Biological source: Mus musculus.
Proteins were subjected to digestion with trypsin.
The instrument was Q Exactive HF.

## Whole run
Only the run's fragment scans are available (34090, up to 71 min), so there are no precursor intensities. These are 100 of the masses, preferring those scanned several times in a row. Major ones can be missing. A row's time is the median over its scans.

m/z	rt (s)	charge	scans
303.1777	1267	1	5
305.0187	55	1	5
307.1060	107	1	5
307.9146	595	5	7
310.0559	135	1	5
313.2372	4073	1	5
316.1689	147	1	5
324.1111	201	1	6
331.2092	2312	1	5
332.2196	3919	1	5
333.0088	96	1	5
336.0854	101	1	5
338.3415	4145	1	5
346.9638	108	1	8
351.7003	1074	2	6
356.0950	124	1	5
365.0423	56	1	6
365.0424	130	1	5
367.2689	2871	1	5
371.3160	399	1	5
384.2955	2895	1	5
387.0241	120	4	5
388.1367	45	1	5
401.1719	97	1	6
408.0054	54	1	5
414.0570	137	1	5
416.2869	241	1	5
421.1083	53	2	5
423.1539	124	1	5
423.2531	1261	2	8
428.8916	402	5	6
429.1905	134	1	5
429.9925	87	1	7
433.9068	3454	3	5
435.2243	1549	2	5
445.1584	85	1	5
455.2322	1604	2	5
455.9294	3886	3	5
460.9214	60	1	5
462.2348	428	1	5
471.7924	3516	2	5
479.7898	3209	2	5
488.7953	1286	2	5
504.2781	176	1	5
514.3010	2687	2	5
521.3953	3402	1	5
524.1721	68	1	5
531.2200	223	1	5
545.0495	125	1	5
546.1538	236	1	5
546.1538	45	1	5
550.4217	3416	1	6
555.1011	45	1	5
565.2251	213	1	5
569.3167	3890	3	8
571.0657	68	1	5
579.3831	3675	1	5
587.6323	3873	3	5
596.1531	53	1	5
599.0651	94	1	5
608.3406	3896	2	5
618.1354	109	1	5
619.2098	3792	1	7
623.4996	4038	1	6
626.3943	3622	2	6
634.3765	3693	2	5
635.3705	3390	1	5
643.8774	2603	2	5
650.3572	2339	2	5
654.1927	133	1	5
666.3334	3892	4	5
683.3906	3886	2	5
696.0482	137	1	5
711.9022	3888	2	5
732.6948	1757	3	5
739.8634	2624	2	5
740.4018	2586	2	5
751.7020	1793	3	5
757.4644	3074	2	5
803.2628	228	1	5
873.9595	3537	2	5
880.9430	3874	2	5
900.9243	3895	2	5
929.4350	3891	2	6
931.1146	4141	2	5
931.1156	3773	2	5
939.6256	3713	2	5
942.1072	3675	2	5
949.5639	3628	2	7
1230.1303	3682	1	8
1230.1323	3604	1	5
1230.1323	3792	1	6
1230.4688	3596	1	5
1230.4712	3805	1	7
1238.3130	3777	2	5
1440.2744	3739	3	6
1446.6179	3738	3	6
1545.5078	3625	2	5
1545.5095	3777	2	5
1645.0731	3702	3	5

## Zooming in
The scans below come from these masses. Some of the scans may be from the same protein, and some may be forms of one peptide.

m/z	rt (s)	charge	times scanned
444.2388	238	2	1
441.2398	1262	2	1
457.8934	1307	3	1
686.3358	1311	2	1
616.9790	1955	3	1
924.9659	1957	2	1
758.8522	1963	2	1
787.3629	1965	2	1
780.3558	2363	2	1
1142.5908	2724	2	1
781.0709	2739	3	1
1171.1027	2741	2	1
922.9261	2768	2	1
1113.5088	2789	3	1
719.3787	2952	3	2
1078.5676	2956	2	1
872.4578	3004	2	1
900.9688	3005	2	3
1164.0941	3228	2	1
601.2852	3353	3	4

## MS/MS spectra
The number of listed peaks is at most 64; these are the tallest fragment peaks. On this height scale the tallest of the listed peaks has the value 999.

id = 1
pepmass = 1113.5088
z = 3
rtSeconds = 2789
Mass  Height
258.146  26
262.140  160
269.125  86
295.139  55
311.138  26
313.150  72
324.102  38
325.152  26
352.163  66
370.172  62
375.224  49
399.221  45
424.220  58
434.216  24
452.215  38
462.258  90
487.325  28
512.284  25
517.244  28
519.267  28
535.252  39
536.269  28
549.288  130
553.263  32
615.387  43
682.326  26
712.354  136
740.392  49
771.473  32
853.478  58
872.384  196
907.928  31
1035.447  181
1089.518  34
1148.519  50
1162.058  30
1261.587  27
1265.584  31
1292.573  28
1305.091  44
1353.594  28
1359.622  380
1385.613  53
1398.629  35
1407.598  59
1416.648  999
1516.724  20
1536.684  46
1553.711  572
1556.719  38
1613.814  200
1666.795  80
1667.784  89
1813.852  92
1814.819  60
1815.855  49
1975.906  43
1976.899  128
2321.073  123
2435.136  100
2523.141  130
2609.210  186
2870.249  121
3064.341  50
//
Proposed sequence: SLGPNTC[Carbamidomethyl]SSNGSSLYFIHGPNLYC[Carbamidomethyl]YSSIDK (secure, 99%)
Annotation: 258.15: b3+, 262.14: y2+, 269.13: int(GPN), 295.14: int(PNT-H2O), 311.14: int(YF), 313.15: int(PNT), 324.10: int(YC[Carbamidomethyl]), 370.17: int(GPNT), 375.22: y3+, 452.22: b5-NH3+, 462.26: y4+, 549.29: y5+, 553.26: b6-NH3+, 712.35: y6+, 872.38: y7+, 1035.45: y8+, 1148.52: y9+, 1261.59: y22++, 1305.09: y23++, 1359.62: y11+, 1398.63: y12-H2O+, 1416.65: y12+, 1536.68: y13-NH3+, 1553.71: y13+, 1666.80: y14+, 1667.78: y14+ iso1, 1813.85: y15+, 1976.90: y16+, 2321.07: y20+, 2435.14: y21+, 2609.21: y23+, 2870.25: y25+, 3064.34: y27-NH3+

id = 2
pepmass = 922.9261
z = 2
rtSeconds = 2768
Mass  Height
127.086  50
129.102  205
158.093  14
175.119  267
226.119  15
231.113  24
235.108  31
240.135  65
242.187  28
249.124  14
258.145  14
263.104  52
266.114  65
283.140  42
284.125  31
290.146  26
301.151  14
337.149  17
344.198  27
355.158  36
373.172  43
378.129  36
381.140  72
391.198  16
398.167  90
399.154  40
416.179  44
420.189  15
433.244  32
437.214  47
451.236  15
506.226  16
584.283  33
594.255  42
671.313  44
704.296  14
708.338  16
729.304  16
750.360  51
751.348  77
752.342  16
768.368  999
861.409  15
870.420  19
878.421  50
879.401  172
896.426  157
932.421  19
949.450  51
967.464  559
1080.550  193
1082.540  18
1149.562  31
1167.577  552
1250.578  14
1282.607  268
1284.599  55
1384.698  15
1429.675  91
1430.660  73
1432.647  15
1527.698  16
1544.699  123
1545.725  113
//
Proposed sequence: [Carbamyl]-EKDFDSLAQPSFFDR (probable, 90%)
Annotation: 158.09: y1-NH3+, 175.12: y1+, 226.12: int(QP), 235.11: int(SF), 263.10: int(DF), 283.14: b2-H2O+, 284.13: b2-NH3+, 290.15: y2+, 301.15: b2+, 378.13: int(DFD), 391.20: int(KDF), 398.17: b3-H2O+, 399.15: b3-NH3+, 416.18: b3+, 420.19: y3-NH3+, 437.21: y3+, 506.23: int(KDFD), 584.28: y4+, 594.26: int(PSFFD), 671.31: y5+, 750.36: y6-H2O+, 751.35: y6-NH3+, 768.37: y6+, 878.42: y7-H2O+, 879.40: y7-NH3+, 896.43: y7+, 949.45: y8-H2O+, 967.46: y8+, 1080.55: y9+, 1149.56: y10-H2O+, 1167.58: y10+, 1282.61: y11+, 1429.68: y12+, 1544.70: y13+

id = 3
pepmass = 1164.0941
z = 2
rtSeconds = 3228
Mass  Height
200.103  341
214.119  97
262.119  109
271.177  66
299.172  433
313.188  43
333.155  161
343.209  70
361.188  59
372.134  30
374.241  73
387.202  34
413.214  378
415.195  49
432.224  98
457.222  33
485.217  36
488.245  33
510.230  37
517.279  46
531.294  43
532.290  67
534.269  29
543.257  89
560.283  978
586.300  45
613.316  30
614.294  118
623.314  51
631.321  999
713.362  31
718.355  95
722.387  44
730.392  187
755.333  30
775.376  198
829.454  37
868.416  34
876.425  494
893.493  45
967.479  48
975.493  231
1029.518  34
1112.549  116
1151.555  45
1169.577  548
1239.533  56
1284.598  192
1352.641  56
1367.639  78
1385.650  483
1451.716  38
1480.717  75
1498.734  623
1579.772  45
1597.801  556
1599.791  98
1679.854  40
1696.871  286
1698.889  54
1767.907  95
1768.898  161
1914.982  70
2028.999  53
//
Proposed sequence: [Carbamyl]-GVVNFAVVITDGHVTGSPC[Carbamidomethyl]GGIK (probable, 90%)
Annotation: 200.10: b2+, 214.12: int(VN), 262.12: int(NF), 271.18: a3+, 299.17: b3+, 313.19: int(VVN), 333.16: int(NFA), 361.19: int(VNF), 372.13: int(PC[Carbamidomethyl]GG), 374.24: y4+, 413.21: b4+, 432.22: int(VNFA), 485.22: int(PC[Carbamidomethyl]GGI), 532.29: a5+, 534.27: y5+, 543.26: b5-NH3+, 560.28: b5+, 613.32: b6-H2O+, 614.29: b6-NH3+, 631.32: b6+, 713.36: b7-NH3+, 718.36: y7+, 730.39: b7+, 775.38: y8+, 829.45: b8+, 876.43: y9+, 975.49: y10+, 1112.55: y11+, 1151.56: y12-H2O+, 1169.58: y12+, 1284.60: y13+, 1367.64: y14-H2O+, 1385.65: y14+, 1480.72: y15-H2O+, 1498.73: y15+, 1597.80: y16+, 1679.85: b17-NH3+, 1696.87: b17+, 1767.91: y18+, 1768.90: y18+ iso1, 1914.98: y19+

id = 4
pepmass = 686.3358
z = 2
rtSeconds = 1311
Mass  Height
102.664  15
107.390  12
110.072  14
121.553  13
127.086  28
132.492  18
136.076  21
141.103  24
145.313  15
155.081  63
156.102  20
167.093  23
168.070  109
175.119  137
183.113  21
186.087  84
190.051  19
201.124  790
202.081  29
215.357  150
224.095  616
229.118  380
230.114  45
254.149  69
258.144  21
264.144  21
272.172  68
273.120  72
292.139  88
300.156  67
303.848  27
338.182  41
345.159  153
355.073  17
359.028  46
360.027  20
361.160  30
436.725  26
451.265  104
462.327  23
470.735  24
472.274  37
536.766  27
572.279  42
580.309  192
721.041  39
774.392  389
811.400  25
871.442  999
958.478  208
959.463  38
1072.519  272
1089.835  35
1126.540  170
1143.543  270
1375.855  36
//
Proposed sequence: DIANSPH[Carbamidomethyl]ELYR (favoured, 75%)
Annotation: 110.07: immonium H, 136.08: immonium Y, 175.12: y1+, 186.09: int(AN), 201.12: a2+, 202.08: int(NS), 229.12: b2+, 264.14: int(PH[Carbamidomethyl]-CO), 273.12: int(ANS), 292.14: int(PH[Carbamidomethyl]), 300.16: b3+, 338.18: y2+, 451.27: y3+, 470.74: y7-H2O++, 536.77: y8++, 572.28: y9++, 580.31: y4+, 774.39: y5+, 871.44: y6+, 958.48: y7+, 1072.52: y8+, 1126.54: y9-NH3+, 1143.54: y9+

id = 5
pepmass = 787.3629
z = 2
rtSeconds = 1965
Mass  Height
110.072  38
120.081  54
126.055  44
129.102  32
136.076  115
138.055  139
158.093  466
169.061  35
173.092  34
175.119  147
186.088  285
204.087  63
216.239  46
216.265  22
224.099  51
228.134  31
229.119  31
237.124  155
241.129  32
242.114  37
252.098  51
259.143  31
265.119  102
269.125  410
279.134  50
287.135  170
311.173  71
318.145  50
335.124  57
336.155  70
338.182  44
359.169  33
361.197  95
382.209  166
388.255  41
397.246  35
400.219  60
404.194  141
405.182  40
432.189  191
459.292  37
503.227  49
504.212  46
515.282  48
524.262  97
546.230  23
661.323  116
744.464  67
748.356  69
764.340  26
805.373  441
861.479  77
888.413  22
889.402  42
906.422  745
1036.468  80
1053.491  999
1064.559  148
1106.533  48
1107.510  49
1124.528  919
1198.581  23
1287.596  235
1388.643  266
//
Proposed sequence: [Carbamidomethyl]-GATYAFTGSHYWR (uncertain, 55%)
Annotation: 110.07: immonium H, 120.08: immonium F, 136.08: immonium Y, 158.09: a2+, 173.09: int(AT), 175.12: y1+, 186.09: b2+, 237.12: int(TY-CO), 259.14: a3+, 265.12: int(TY), 269.13: b3-H2O+, 287.14: b3+, 318.15: int(ATY-H2O), 336.16: int(ATY), 361.20: y2+, 432.19: b4-H2O+, 503.23: b5-H2O+, 524.26: y3+, 661.32: y4+, 748.36: y5+, 805.37: y6+, 888.41: y7-H2O+, 889.40: y7-NH3+, 906.42: y7+, 1036.47: y8-NH3+, 1053.49: y8+, 1107.51: y9-NH3+, 1124.53: y9+, 1287.60: y10+, 1388.64: y11+

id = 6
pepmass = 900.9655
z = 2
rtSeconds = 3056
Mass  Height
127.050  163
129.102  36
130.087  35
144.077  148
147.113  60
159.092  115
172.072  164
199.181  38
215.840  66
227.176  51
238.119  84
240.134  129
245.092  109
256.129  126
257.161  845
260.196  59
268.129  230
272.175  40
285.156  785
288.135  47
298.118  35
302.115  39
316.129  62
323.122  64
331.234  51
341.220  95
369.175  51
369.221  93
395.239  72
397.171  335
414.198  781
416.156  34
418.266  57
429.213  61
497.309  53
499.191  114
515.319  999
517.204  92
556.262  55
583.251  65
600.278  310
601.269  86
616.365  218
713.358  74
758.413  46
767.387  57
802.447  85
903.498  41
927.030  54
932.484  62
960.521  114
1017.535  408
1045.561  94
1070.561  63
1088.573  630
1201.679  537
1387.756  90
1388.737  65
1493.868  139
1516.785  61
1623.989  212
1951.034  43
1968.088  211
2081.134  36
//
Proposed sequence: [Carbamidomethyl]-NLEWIAGGTWTPSALK (probable, 85%)
Annotation: 129.10: y1-H2O+, 130.09: y1-NH3+, 144.08: a1+, 147.11: y1+, 159.09: immonium W, 172.07: b1+, 238.12: int(PSA-H2O), 256.13: int(PSA), 257.16: a2+, 260.20: y2+, 268.13: b2-NH3+, 285.16: b2+, 288.14: int(TW), 298.12: int(EW-H2O), 316.13: int(EW), 331.23: y3+, 397.17: b3-NH3+, 414.20: b3+, 418.27: y4+, 429.21: int(LEW), 497.31: y5-H2O+, 515.32: y5+, 583.25: b4-NH3+, 600.28: b4+, 616.37: y6+, 713.36: b5+, 802.45: y7+, 903.50: y8+, 960.52: y9+, 1017.54: y10+, 1070.56: y11-H2O+, 1088.57: y11+, 1516.79: y14+

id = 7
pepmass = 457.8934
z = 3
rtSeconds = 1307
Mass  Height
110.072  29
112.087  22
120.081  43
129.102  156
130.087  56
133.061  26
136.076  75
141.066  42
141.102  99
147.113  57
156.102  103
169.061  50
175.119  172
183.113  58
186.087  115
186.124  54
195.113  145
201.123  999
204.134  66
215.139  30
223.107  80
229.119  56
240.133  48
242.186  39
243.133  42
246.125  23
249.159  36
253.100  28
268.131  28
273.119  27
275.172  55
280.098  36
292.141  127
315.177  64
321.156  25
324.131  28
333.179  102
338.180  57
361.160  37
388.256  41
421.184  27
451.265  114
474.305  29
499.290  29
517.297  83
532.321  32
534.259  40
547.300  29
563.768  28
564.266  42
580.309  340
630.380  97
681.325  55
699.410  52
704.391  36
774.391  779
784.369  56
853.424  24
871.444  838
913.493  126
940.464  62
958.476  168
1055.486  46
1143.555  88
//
Proposed sequence: DIANSPH[Carbamidomethyl]ELYR (favoured, 75%)
Annotation: 110.07: immonium H, 112.09: immonium R-NH3, 136.08: immonium Y, 175.12: y1+, 186.09: int(AN), 201.12: a2+, 215.14: int(EL-CO), 229.12: b2+, 243.13: int(EL), 273.12: int(ANS), 292.14: int(PH[Carbamidomethyl]), 321.16: y2-NH3+, 324.13: int(H[Carbamidomethyl]E), 338.18: y2+, 421.18: int(PH[Carbamidomethyl]E), 451.27: y3+, 563.77: y9-NH3++, 580.31: y4+, 774.39: y5+, 871.44: y6+, 940.46: y7-H2O+, 958.48: y7+, 1055.49: y8-NH3+, 1143.56: y9+

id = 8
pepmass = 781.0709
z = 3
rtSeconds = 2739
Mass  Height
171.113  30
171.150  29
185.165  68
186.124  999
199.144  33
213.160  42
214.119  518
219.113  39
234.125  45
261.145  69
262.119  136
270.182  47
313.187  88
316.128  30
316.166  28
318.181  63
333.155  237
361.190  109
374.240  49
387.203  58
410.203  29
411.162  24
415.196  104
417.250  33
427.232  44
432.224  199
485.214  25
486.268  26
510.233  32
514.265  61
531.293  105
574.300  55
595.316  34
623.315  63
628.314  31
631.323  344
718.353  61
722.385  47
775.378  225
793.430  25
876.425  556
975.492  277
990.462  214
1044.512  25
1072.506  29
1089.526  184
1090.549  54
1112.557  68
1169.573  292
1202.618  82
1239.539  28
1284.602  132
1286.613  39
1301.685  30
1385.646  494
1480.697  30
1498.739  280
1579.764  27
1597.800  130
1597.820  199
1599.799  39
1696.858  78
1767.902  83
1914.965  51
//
Against scan 3, this peptide measures about 14.02 Da heavier. Shared peaks include that scan's y11+, y12+, y13+, y14+, y15+, y16+, y18+ and y19+. Shifted by that mass: scan 3's b2+ to 214.12, b3+ to 313.19, b4+ to 427.23, b5+ to 574.30.
Proposed sequence: [Carbamidomethyl]-GVVNFAVVITDGHVTGSPC[Carbamidomethyl]GGIK (uncertain, 55%)
Annotation: 171.11: int(AV), 171.15: int(VV-CO), 185.17: int(VI-CO), 186.12: a2+, 199.14: int(VV), 213.16: int(VI), 214.12: b2+, 219.11: int(FA), 234.13: int(NF-CO), 262.12: int(NF), 270.18: int(AVV), 313.19: b3+, 316.17: y6++, 318.18: int(FAV), 333.16: int(NFA), 361.19: int(VNF), 374.24: y4+, 410.20: b4-NH3+, 411.16: int(TDGH), 417.25: int(FAVV), 427.23: b4+, 432.22: int(VNFA), 485.21: int(PC[Carbamidomethyl]GGI), 574.30: b5+, 628.31: b6-NH3+, 631.32: y6+, 718.35: y7+, 775.38: y8+, 876.43: y9+, 975.49: y10+, 1089.53: b22-NH3++, 1112.56: y11+, 1169.57: y12+, 1284.60: y13+, 1385.65: y14+, 1498.74: y15+, 1597.80: y16+, 1696.86: y17+, 1767.90: y18+, 1914.97: y19+

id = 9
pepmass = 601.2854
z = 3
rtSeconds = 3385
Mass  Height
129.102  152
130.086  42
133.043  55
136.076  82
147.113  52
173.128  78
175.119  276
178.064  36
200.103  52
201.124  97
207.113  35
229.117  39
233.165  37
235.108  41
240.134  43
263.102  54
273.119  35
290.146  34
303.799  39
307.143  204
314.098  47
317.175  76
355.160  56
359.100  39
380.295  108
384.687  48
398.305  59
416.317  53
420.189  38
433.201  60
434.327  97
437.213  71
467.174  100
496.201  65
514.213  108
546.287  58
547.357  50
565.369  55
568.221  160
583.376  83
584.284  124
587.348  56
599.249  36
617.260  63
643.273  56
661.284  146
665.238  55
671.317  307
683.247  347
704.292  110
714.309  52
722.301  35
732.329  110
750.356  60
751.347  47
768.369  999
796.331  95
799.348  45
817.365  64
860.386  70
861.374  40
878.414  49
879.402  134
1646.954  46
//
Relative to scan 2, this peptide measures about 43.00 Da lighter. The peaks in common include that scan's y1+, y2+, y3+, y4+, y5+ and y6+.
Proposed sequence: EKDFDSLAQPSFFDR (secure, 99%)
Annotation: 173.13: int(SL-CO), 175.12: y1+, 200.10: int(AQ), 201.12: int(SL), 207.11: int(SF-CO), 235.11: int(SF), 240.13: b2-H2O+, 263.10: int(DF), 273.12: y2-NH3+, 290.15: y2+, 355.16: b3-H2O+, 384.69: y6++, 420.19: y3-NH3+, 437.21: y3+, 584.28: y4+, 617.26: b5-H2O+, 671.32: y5+, 704.29: b6-H2O+, 722.30: b6+, 750.36: y6-H2O+, 751.35: y6-NH3+, 768.37: y6+, 878.41: y7-H2O+, 879.40: y7-NH3+

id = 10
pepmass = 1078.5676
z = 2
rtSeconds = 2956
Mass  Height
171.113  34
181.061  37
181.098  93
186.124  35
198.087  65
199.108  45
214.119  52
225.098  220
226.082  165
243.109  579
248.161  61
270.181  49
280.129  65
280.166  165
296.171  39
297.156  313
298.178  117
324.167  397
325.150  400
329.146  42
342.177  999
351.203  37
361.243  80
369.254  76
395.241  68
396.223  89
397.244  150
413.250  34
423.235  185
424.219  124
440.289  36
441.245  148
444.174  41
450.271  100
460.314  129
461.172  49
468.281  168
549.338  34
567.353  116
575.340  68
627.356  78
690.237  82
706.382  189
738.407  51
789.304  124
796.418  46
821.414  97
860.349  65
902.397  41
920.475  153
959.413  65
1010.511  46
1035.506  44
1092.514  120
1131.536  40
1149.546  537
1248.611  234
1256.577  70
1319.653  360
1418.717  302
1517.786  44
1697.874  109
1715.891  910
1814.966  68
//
Proposed sequence: QNVVPTVVAVGGDVDMDVLTK (secure, 99%)
Annotation: 171.11: int(VA), 181.10: int(PT-H2O), 186.12: int(NV-CO), 199.11: int(PT), 214.12: int(NV), 225.10: b2-H2O+, 226.08: b2-NH3+, 243.11: b2+, 248.16: y2+, 270.18: int(VVA), 280.17: int(VPT-H2O), 298.18: int(VPT), 324.17: b3-H2O+, 325.15: b3-NH3+, 329.15: int(VGGD), 342.18: b3+, 361.24: y3+, 397.24: int(VVPT), 413.25: a4+, 423.24: b4-H2O+, 424.22: b4-NH3+, 441.25: b4+, 460.31: y4+, 461.17: int(DVDM), 468.28: int(PTVVA), 567.35: int(PTVVAV), 575.34: y5+, 706.38: y6+, 738.41: b7+, 821.41: y7+, 920.48: y8+, 1035.51: y9+, 1092.51: y10+, 1131.54: y11-H2O+, 1149.55: y11+, 1248.61: y12+, 1319.65: y13+, 1418.72: y14+, 1517.79: y15+, 1697.87: y17-H2O+, 1715.89: y17+, 1814.97: y18+

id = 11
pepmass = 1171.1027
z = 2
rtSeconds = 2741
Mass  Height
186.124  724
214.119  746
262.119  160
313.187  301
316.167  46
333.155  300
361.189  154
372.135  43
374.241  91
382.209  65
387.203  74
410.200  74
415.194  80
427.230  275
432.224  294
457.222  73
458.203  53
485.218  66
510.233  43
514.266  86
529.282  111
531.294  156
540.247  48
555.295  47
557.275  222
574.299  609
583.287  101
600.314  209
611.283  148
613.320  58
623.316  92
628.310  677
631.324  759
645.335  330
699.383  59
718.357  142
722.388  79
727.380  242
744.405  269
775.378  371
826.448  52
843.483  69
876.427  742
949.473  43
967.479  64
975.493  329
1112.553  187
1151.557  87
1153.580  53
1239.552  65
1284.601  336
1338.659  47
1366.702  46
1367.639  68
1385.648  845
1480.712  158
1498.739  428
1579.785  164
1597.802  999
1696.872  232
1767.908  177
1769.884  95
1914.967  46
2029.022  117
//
Proposed sequence: [Carbamidomethyl]-GVVNFAVVITDGHVTGSPC[Carbamidomethyl]GGIK (uncertain, 40%)
Annotation: 186.12: a2+, 214.12: b2+, 262.12: int(NF), 313.19: b3+, 333.16: int(NFA), 361.19: int(VNF), 372.14: int(PC[Carbamidomethyl]GG), 374.24: y4+, 410.20: b4-NH3+, 427.23: b4+, 432.22: int(VNFA), 485.22: int(PC[Carbamidomethyl]GGI), 557.28: b5-NH3+, 574.30: b5+, 628.31: b6-NH3+, 631.32: y6+, 645.34: b6+, 718.36: y7+, 727.38: b7-NH3+, 744.41: b7+, 775.38: y8+, 826.45: b8-NH3+, 876.43: y9+, 949.47: y19-NH3++, 975.49: y10+, 1112.55: y11+, 1151.56: y12-H2O+, 1284.60: y13+, 1366.70: b13+, 1367.64: y14-H2O+, 1385.65: y14+, 1480.71: y15-H2O+, 1498.74: y15+, 1579.79: y16-H2O+, 1597.80: y16+, 1696.87: y17+, 1767.91: y18+, 1914.97: y19+, 2029.02: y20+

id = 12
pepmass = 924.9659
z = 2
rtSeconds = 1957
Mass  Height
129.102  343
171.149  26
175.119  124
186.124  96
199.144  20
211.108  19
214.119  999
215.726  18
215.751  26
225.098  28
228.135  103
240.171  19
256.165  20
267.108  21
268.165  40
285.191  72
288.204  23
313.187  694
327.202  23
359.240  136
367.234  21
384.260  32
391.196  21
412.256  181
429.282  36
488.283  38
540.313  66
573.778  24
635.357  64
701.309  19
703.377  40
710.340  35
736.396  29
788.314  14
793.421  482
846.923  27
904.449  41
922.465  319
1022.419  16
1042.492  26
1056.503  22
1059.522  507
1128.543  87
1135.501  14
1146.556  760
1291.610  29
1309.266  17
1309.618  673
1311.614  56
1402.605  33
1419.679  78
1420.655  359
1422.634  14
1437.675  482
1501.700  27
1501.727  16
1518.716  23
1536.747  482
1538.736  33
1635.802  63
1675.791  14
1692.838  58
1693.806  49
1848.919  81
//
Proposed sequence: [Carbamidomethyl]-VGVVQYSHEGTFEAIR (probable, 90%)
Annotation: 129.10: a1+, 171.15: int(VV-CO), 175.12: y1+, 186.12: a2+, 199.14: int(VV), 214.12: b2+, 225.10: int(SH), 228.14: int(VQ), 256.17: int(GVV), 267.11: int(HE), 285.19: a3+, 288.20: y2+, 313.19: b3+, 327.20: int(VVQ), 359.24: y3+, 384.26: a4+, 391.20: int(VQY), 412.26: b4+, 488.28: y4+, 540.31: b5+, 573.78: y10++, 635.36: y5+, 703.38: b6+, 710.34: y12-H2O++, 736.40: y6+, 793.42: y7+, 846.92: y15++, 904.45: y8-H2O+, 922.47: y8+, 1042.49: y9-NH3+, 1056.50: b9+, 1059.52: y9+, 1128.54: y10-H2O+, 1146.56: y10+, 1291.61: y11-H2O+, 1309.62: y11+, 1419.68: y12-H2O+, 1420.66: y12-NH3+, 1437.68: y12+, 1536.75: y13+, 1635.80: y14+, 1692.84: y15+, 1848.92: parent+

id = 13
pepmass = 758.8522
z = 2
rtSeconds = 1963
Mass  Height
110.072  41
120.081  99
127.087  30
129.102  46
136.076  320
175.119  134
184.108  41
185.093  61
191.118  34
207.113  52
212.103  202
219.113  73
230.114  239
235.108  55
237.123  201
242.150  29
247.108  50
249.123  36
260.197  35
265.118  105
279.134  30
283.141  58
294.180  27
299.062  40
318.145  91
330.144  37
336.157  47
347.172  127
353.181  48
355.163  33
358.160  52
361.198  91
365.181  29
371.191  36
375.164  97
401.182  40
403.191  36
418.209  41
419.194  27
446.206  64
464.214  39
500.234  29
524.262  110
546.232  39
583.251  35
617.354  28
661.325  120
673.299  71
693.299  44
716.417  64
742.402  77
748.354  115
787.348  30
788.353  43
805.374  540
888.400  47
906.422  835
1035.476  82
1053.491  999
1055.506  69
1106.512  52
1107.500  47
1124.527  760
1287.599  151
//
Proposed sequence: GATYAFTGSHYWR (secure, 99%)
Annotation: 110.07: immonium H, 120.08: immonium F, 136.08: immonium Y, 175.12: y1+, 191.12: int(AF-CO), 207.11: int(YA-CO), 212.10: b3-H2O+, 219.11: int(AF), 230.11: b3+, 235.11: int(YA), 237.12: int(TY-CO), 247.11: int(TY-H2O), 249.12: int(FT), 265.12: int(TY), 318.15: int(ATY-H2O), 336.16: int(ATY), 361.20: y2+, 375.16: b4-H2O+, 403.19: y6++, 446.21: b5-H2O+, 464.21: b5+, 524.26: y3+, 661.33: y4+, 748.35: y5+, 788.35: y6-NH3+, 805.37: y6+, 906.42: y7+, 1035.48: y8-H2O+, 1053.49: y8+, 1106.51: y9-H2O+, 1107.50: y9-NH3+, 1124.53: y9+, 1287.60: y10+

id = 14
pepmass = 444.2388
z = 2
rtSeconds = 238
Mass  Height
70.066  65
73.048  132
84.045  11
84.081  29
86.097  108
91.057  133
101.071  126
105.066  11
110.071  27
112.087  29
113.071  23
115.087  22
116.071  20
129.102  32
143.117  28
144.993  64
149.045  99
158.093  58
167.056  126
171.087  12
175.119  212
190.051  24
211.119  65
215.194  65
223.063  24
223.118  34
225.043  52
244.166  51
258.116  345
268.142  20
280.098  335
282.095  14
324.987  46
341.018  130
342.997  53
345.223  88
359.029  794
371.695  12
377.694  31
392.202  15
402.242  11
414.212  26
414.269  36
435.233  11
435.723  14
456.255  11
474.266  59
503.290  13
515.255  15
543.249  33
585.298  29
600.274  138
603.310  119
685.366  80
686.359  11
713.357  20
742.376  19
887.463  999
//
Proposed sequence: [Carbamidomethyl]-AREEGIR (favoured, 65%)
Annotation: 84.05: immonium E-H2O, 86.10: immonium L/I, 101.07: a1+, 112.09: immonium R-NH3, 158.09: y1-NH3+, 175.12: y1+, 268.14: b2-NH3+, 345.22: y3+, 371.70: y6-NH3++, 414.21: b3+, 435.23: parent-H2O++, 435.72: parent-NH3++, 456.26: y4-H2O+, 474.27: y4+, 515.26: a4+, 543.25: b4+, 585.30: y5-H2O+, 600.27: b5+, 603.31: y5+, 685.37: a6+, 713.36: b6+, 742.38: y6-NH3+

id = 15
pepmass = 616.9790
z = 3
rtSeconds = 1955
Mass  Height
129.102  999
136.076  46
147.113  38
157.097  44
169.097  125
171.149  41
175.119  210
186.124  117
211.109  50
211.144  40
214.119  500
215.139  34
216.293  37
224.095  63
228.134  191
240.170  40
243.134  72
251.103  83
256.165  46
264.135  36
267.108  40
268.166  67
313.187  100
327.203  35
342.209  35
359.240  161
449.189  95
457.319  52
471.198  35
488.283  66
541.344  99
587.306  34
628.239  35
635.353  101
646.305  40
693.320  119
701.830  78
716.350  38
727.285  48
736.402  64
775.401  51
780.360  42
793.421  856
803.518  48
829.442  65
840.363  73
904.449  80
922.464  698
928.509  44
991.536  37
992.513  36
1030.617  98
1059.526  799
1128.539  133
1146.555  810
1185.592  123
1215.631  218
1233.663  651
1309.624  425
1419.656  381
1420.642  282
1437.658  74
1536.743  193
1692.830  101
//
The same neutral mass as scan 12, at another charge and at about the same time. Shared peaks include scan 12's y6+, y7+, y8+, y9+, y10+, y11+, y13+ and y15+.
Proposed sequence: [Carbamidomethyl]-VGVVQYSHEGTFEAIR (favoured, 80%)
Annotation: 129.10: a1+, 136.08: immonium Y, 157.10: b1+, 175.12: y1+, 186.12: a2+, 214.12: b2+, 228.13: int(VQ), 251.10: int(YS), 256.17: int(GVV), 267.11: int(HE), 313.19: b3+, 327.20: int(VVQ), 359.24: y3+, 488.28: y4+, 635.35: y5+, 646.31: y11-H2O++, 736.40: y6+, 793.42: y7+, 904.45: y8-H2O+, 922.46: y8+, 1059.53: y9+, 1128.54: y10-H2O+, 1146.56: y10+, 1309.62: y11+, 1419.66: y12-H2O+, 1420.64: y12-NH3+, 1536.74: y13+, 1692.83: y15+

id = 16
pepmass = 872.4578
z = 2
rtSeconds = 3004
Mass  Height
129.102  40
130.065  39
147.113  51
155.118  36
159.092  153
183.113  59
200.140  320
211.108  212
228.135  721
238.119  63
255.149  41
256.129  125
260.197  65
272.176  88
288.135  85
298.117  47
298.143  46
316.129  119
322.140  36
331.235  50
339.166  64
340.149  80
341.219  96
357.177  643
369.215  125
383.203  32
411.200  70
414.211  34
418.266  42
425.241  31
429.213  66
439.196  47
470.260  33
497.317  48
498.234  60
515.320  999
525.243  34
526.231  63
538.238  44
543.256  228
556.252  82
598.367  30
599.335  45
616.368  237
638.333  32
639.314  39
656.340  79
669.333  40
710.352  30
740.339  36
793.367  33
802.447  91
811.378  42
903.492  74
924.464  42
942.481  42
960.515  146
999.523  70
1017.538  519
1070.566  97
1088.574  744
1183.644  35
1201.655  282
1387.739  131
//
Compared with scan 6, the neutral mass is about 57.02 Da lighter. Recurring here: scan 6's y4+, y5+, y6+, y7+, y8+, y9+, y10+ and y11+. Shifted by that mass: that scan's b2+ to 228.14, b3+ to 357.18, b4+ to 543.26, b5+ to 656.34.
Proposed sequence: NLEWIAGGTWTPSALK (secure, 99%)
Annotation: 129.10: y1-H2O+, 147.11: y1+, 159.09: immonium W, 200.14: a2+, 211.11: b2-NH3+, 228.14: b2+, 238.12: int(PSA-H2O), 256.13: int(PSA), 260.20: y2+, 288.14: int(TW), 298.12: int(EW-H2O), 316.13: int(EW), 331.24: y3+, 339.17: b3-H2O+, 340.15: b3-NH3+, 357.18: b3+, 369.22: int(PSAL), 411.20: int(LEW-H2O), 418.27: y4+, 429.21: int(LEW), 515.32: y5+, 525.24: b4-H2O+, 526.23: b4-NH3+, 543.26: b4+, 599.34: y6-NH3+, 616.37: y6+, 638.33: b5-H2O+, 639.31: b5-NH3+, 656.34: b5+, 710.35: b6-NH3+, 802.45: y7+, 903.49: y8+, 924.46: b9-H2O+, 960.52: y9+, 999.52: y10-H2O+, 1017.54: y10+, 1070.57: y11-H2O+, 1088.57: y11+, 1183.64: y12-H2O+, 1201.66: y12+, 1387.74: y13+

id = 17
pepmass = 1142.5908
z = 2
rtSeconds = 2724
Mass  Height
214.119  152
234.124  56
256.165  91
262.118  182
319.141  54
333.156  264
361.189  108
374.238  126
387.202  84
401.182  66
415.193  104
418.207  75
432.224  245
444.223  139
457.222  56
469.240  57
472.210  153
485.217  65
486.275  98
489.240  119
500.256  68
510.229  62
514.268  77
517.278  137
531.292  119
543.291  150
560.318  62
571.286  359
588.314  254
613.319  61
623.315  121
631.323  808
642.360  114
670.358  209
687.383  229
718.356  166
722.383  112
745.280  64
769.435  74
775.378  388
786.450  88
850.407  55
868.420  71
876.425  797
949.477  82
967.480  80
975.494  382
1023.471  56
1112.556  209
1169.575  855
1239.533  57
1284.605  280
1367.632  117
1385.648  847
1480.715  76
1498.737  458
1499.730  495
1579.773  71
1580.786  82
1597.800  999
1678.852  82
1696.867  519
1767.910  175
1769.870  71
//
Against scan 3, this peptide measures about 43.01 Da lighter. The peaks in common include scan 3's y10+, y11+, y12+, y13+, y14+, y15+, y16+ and y18+. Shifted by that mass: scan 3's b3+ to 256.17, b5+ to 517.28, b6+ to 588.31, b7+ to 687.38, b8+ to 786.45.
Proposed sequence: GVVNFAVVITDGHVTGSPC[Carbamidomethyl]GGIK (secure, 99%)
Annotation: 214.12: int(VN), 234.12: int(NF-CO), 256.17: b3+, 262.12: int(NF), 333.16: int(NFA), 361.19: int(VNF), 374.24: y4+, 432.22: int(VNFA), 485.22: int(PC[Carbamidomethyl]GGI), 500.26: b5-NH3+, 517.28: b5+, 560.32: a6+, 571.29: b6-NH3+, 588.31: b6+, 631.32: y6+, 670.36: b7-NH3+, 687.38: b7+, 718.36: y7+, 775.38: y8+, 786.45: b8+, 876.43: y9+, 949.48: y19-NH3++, 975.49: y10+, 1112.56: y11+, 1169.58: y12+, 1284.61: y13+, 1367.63: y14-H2O+, 1385.65: y14+, 1480.72: y15-H2O+, 1498.74: y15+, 1499.73: y15+ iso1, 1580.79: y16-NH3+, 1597.80: y16+, 1678.85: y17-H2O+, 1696.87: y17+, 1767.91: y18+

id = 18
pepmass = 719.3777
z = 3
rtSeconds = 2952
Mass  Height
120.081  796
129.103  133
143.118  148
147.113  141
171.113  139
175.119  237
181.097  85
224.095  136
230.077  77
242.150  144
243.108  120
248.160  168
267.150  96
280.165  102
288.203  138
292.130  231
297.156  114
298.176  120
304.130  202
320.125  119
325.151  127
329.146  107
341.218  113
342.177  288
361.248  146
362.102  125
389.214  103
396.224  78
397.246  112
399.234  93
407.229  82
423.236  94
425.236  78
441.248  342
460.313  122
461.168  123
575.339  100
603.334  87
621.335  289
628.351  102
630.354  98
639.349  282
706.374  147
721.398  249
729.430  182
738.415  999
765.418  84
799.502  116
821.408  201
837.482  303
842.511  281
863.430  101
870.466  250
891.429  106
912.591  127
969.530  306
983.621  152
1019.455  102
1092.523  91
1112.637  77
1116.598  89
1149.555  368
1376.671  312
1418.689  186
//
Same neutral mass as scan 10, in a different charge state and at about the same time. Recurring here: scan 10's y2+, y3+, y4+, y5+, y6+, y7+, y10+ and y11+.
Proposed sequence: QNVVPTVVAVGGDVDMDVLTK (secure, 99%)
Annotation: 129.10: y1-H2O+, 143.12: int(VA-CO), 147.11: y1+, 171.11: int(VA), 230.08: int(GGD), 243.11: b2+, 248.16: y2+, 280.17: int(VPT-H2O), 298.18: int(VPT), 325.15: b3-NH3+, 329.15: int(VGGD), 342.18: b3+, 361.25: y3+, 362.10: int(DMD), 397.25: int(VVPT), 423.24: b4-H2O+, 441.25: b4+, 460.31: y4+, 461.17: int(DVDM), 575.34: y5+, 621.34: b6-H2O+, 639.35: b6+, 706.37: y6+, 738.42: b7+, 821.41: y7+, 837.48: b8+, 1092.52: y10+, 1149.56: y11+

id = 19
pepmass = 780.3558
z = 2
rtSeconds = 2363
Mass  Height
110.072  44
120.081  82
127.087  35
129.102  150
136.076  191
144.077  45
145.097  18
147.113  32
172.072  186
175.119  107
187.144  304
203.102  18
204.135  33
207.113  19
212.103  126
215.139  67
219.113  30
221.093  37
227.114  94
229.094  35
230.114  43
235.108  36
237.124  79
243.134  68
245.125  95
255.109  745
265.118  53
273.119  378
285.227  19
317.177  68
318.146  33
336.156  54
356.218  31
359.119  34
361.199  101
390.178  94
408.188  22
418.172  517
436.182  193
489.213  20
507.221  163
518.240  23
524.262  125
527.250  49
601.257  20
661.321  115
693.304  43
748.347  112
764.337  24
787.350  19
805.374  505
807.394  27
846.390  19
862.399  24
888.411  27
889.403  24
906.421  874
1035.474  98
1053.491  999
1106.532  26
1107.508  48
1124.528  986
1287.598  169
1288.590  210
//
Against scan 13, the neutral mass is about 43.01 Da heavier. Recurring here: scan 13's y3+, y4+, y5+, y6+, y7+, y8+, y9+ and y10+. Moved by the same mass: scan 13's b3+ to 273.12, b5+ to 507.22.
Proposed sequence: [Carbamyl]-GATYAFTGSHYWR (probable, 85%)
Annotation: 110.07: immonium H, 120.08: immonium F, 136.08: immonium Y, 144.08: a2+, 172.07: b2+, 175.12: y1+, 207.11: int(YA-CO), 219.11: int(AF), 235.11: int(YA), 237.12: int(TY-CO), 245.13: a3+, 255.11: b3-H2O+, 265.12: int(TY), 273.12: b3+, 318.15: int(ATY-H2O), 336.16: int(ATY), 361.20: y2+, 408.19: a4+, 418.17: b4-H2O+, 436.18: b4+, 489.21: b5-H2O+, 507.22: b5+, 518.24: y8-H2O++, 524.26: y3+, 527.25: y8++, 661.32: y4+, 693.30: b12++, 748.35: y5+, 805.37: y6+, 888.41: y7-H2O+, 889.40: y7-NH3+, 906.42: y7+, 1035.47: y8-H2O+, 1053.49: y8+, 1107.51: y9-NH3+, 1124.53: y9+, 1287.60: y10+

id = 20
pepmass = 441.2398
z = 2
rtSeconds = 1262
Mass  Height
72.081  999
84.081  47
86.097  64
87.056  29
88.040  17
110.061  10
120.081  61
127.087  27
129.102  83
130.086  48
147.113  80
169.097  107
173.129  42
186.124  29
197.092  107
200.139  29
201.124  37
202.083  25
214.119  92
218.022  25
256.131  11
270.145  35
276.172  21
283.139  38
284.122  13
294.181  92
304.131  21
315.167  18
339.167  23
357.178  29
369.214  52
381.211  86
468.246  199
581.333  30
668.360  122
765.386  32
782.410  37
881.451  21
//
Proposed sequence: VNSLSSFK (secure, 99%)
Annotation: 72.08: immonium V, 84.08: immonium K-NH3, 86.10: immonium L/I, 87.06: immonium N, 120.08: immonium F, 129.10: y1-H2O+, 130.09: y1-NH3+, 147.11: y1+, 173.13: int(SL-CO), 186.12: a2+, 197.09: b2-NH3+, 201.12: int(SL), 202.08: int(NS), 214.12: b2+, 276.17: y2-H2O+, 283.14: b3-H2O+, 284.12: b3-NH3+, 294.18: y2+, 315.17: int(NSL), 381.21: y3+, 468.25: y4+, 581.33: y5+, 668.36: y6+, 765.39: y7-NH3+, 782.41: y7+

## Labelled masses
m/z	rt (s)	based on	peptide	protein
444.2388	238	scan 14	[Carbamidomethyl]-AREEGIR (uncertain)	Col6a2 (or a close relative), if the peptide is right
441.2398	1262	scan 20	VNSLSSFK	Col6a2
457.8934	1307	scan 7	DIANSPH[Carbamidomethyl]ELYR (uncertain)	Col6a2, if the peptide is right
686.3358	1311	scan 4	DIANSPH[Carbamidomethyl]ELYR (uncertain)	Col6a2, if the peptide is right
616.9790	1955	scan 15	[Carbamidomethyl]-VGVVQYSHEGTFEAIR (uncertain)	Col6a2, if the peptide is right
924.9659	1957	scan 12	[Carbamidomethyl]-VGVVQYSHEGTFEAIR	Col6a2
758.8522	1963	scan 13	GATYAFTGSHYWR	Hpx
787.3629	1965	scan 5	[Carbamidomethyl]-GATYAFTGSHYWR (uncertain)	Hpx, if the peptide is right
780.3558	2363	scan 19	[Carbamyl]-GATYAFTGSHYWR	Hpx
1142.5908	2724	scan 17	GVVNFAVVITDGHVTGSPC[Carbamidomethyl]GGIK	Col6a2
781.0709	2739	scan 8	[Carbamidomethyl]-GVVNFAVVITDGHVTGSPC[Carbamidomethyl]GGIK (uncertain)	Col6a2, if the peptide is right
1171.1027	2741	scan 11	[Carbamidomethyl]-GVVNFAVVITDGHVTGSPC[Carbamidomethyl]GGIK (only a guess)	Col6a2, if the peptide is right
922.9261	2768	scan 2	[Carbamyl]-EKDFDSLAQPSFFDR	Col6a2
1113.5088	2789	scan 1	SLGPNTC[Carbamidomethyl]SSNGSSLYFIHGPNLYC[Carbamidomethyl]YSSIDK	Hpx
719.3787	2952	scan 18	QNVVPTVVAVGGDVDMDVLTK	Col6a2
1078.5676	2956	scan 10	QNVVPTVVAVGGDVDMDVLTK	Col6a2
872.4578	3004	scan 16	NLEWIAGGTWTPSALK	Col6a2
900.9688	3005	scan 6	[Carbamidomethyl]-NLEWIAGGTWTPSALK	Col6a2
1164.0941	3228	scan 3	[Carbamyl]-GVVNFAVVITDGHVTGSPC[Carbamidomethyl]GGIK	Col6a2
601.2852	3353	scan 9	EKDFDSLAQPSFFDR	Col6a2

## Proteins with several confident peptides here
- Scans 1, 13 and 19: 2 peptides of Hemopexin (Hpx, Q91X72). These scans cover residues 270-282 and 410-439 of its 460 residues. Scan 5 may belong here too.
- Scans 2, 3, 6, 9, 10, 12, 16, 17, 18 and 20: 6 peptides of Collagen alpha-2(VI) chain (Col6a2, Q02788). These scans cover residues 167-189, 675-690, 696-703, 708-723, 982-1002 and 1014-1028 of its 1034 residues. Scans 4, 7, 8, 11, 14 and 15 may belong here too.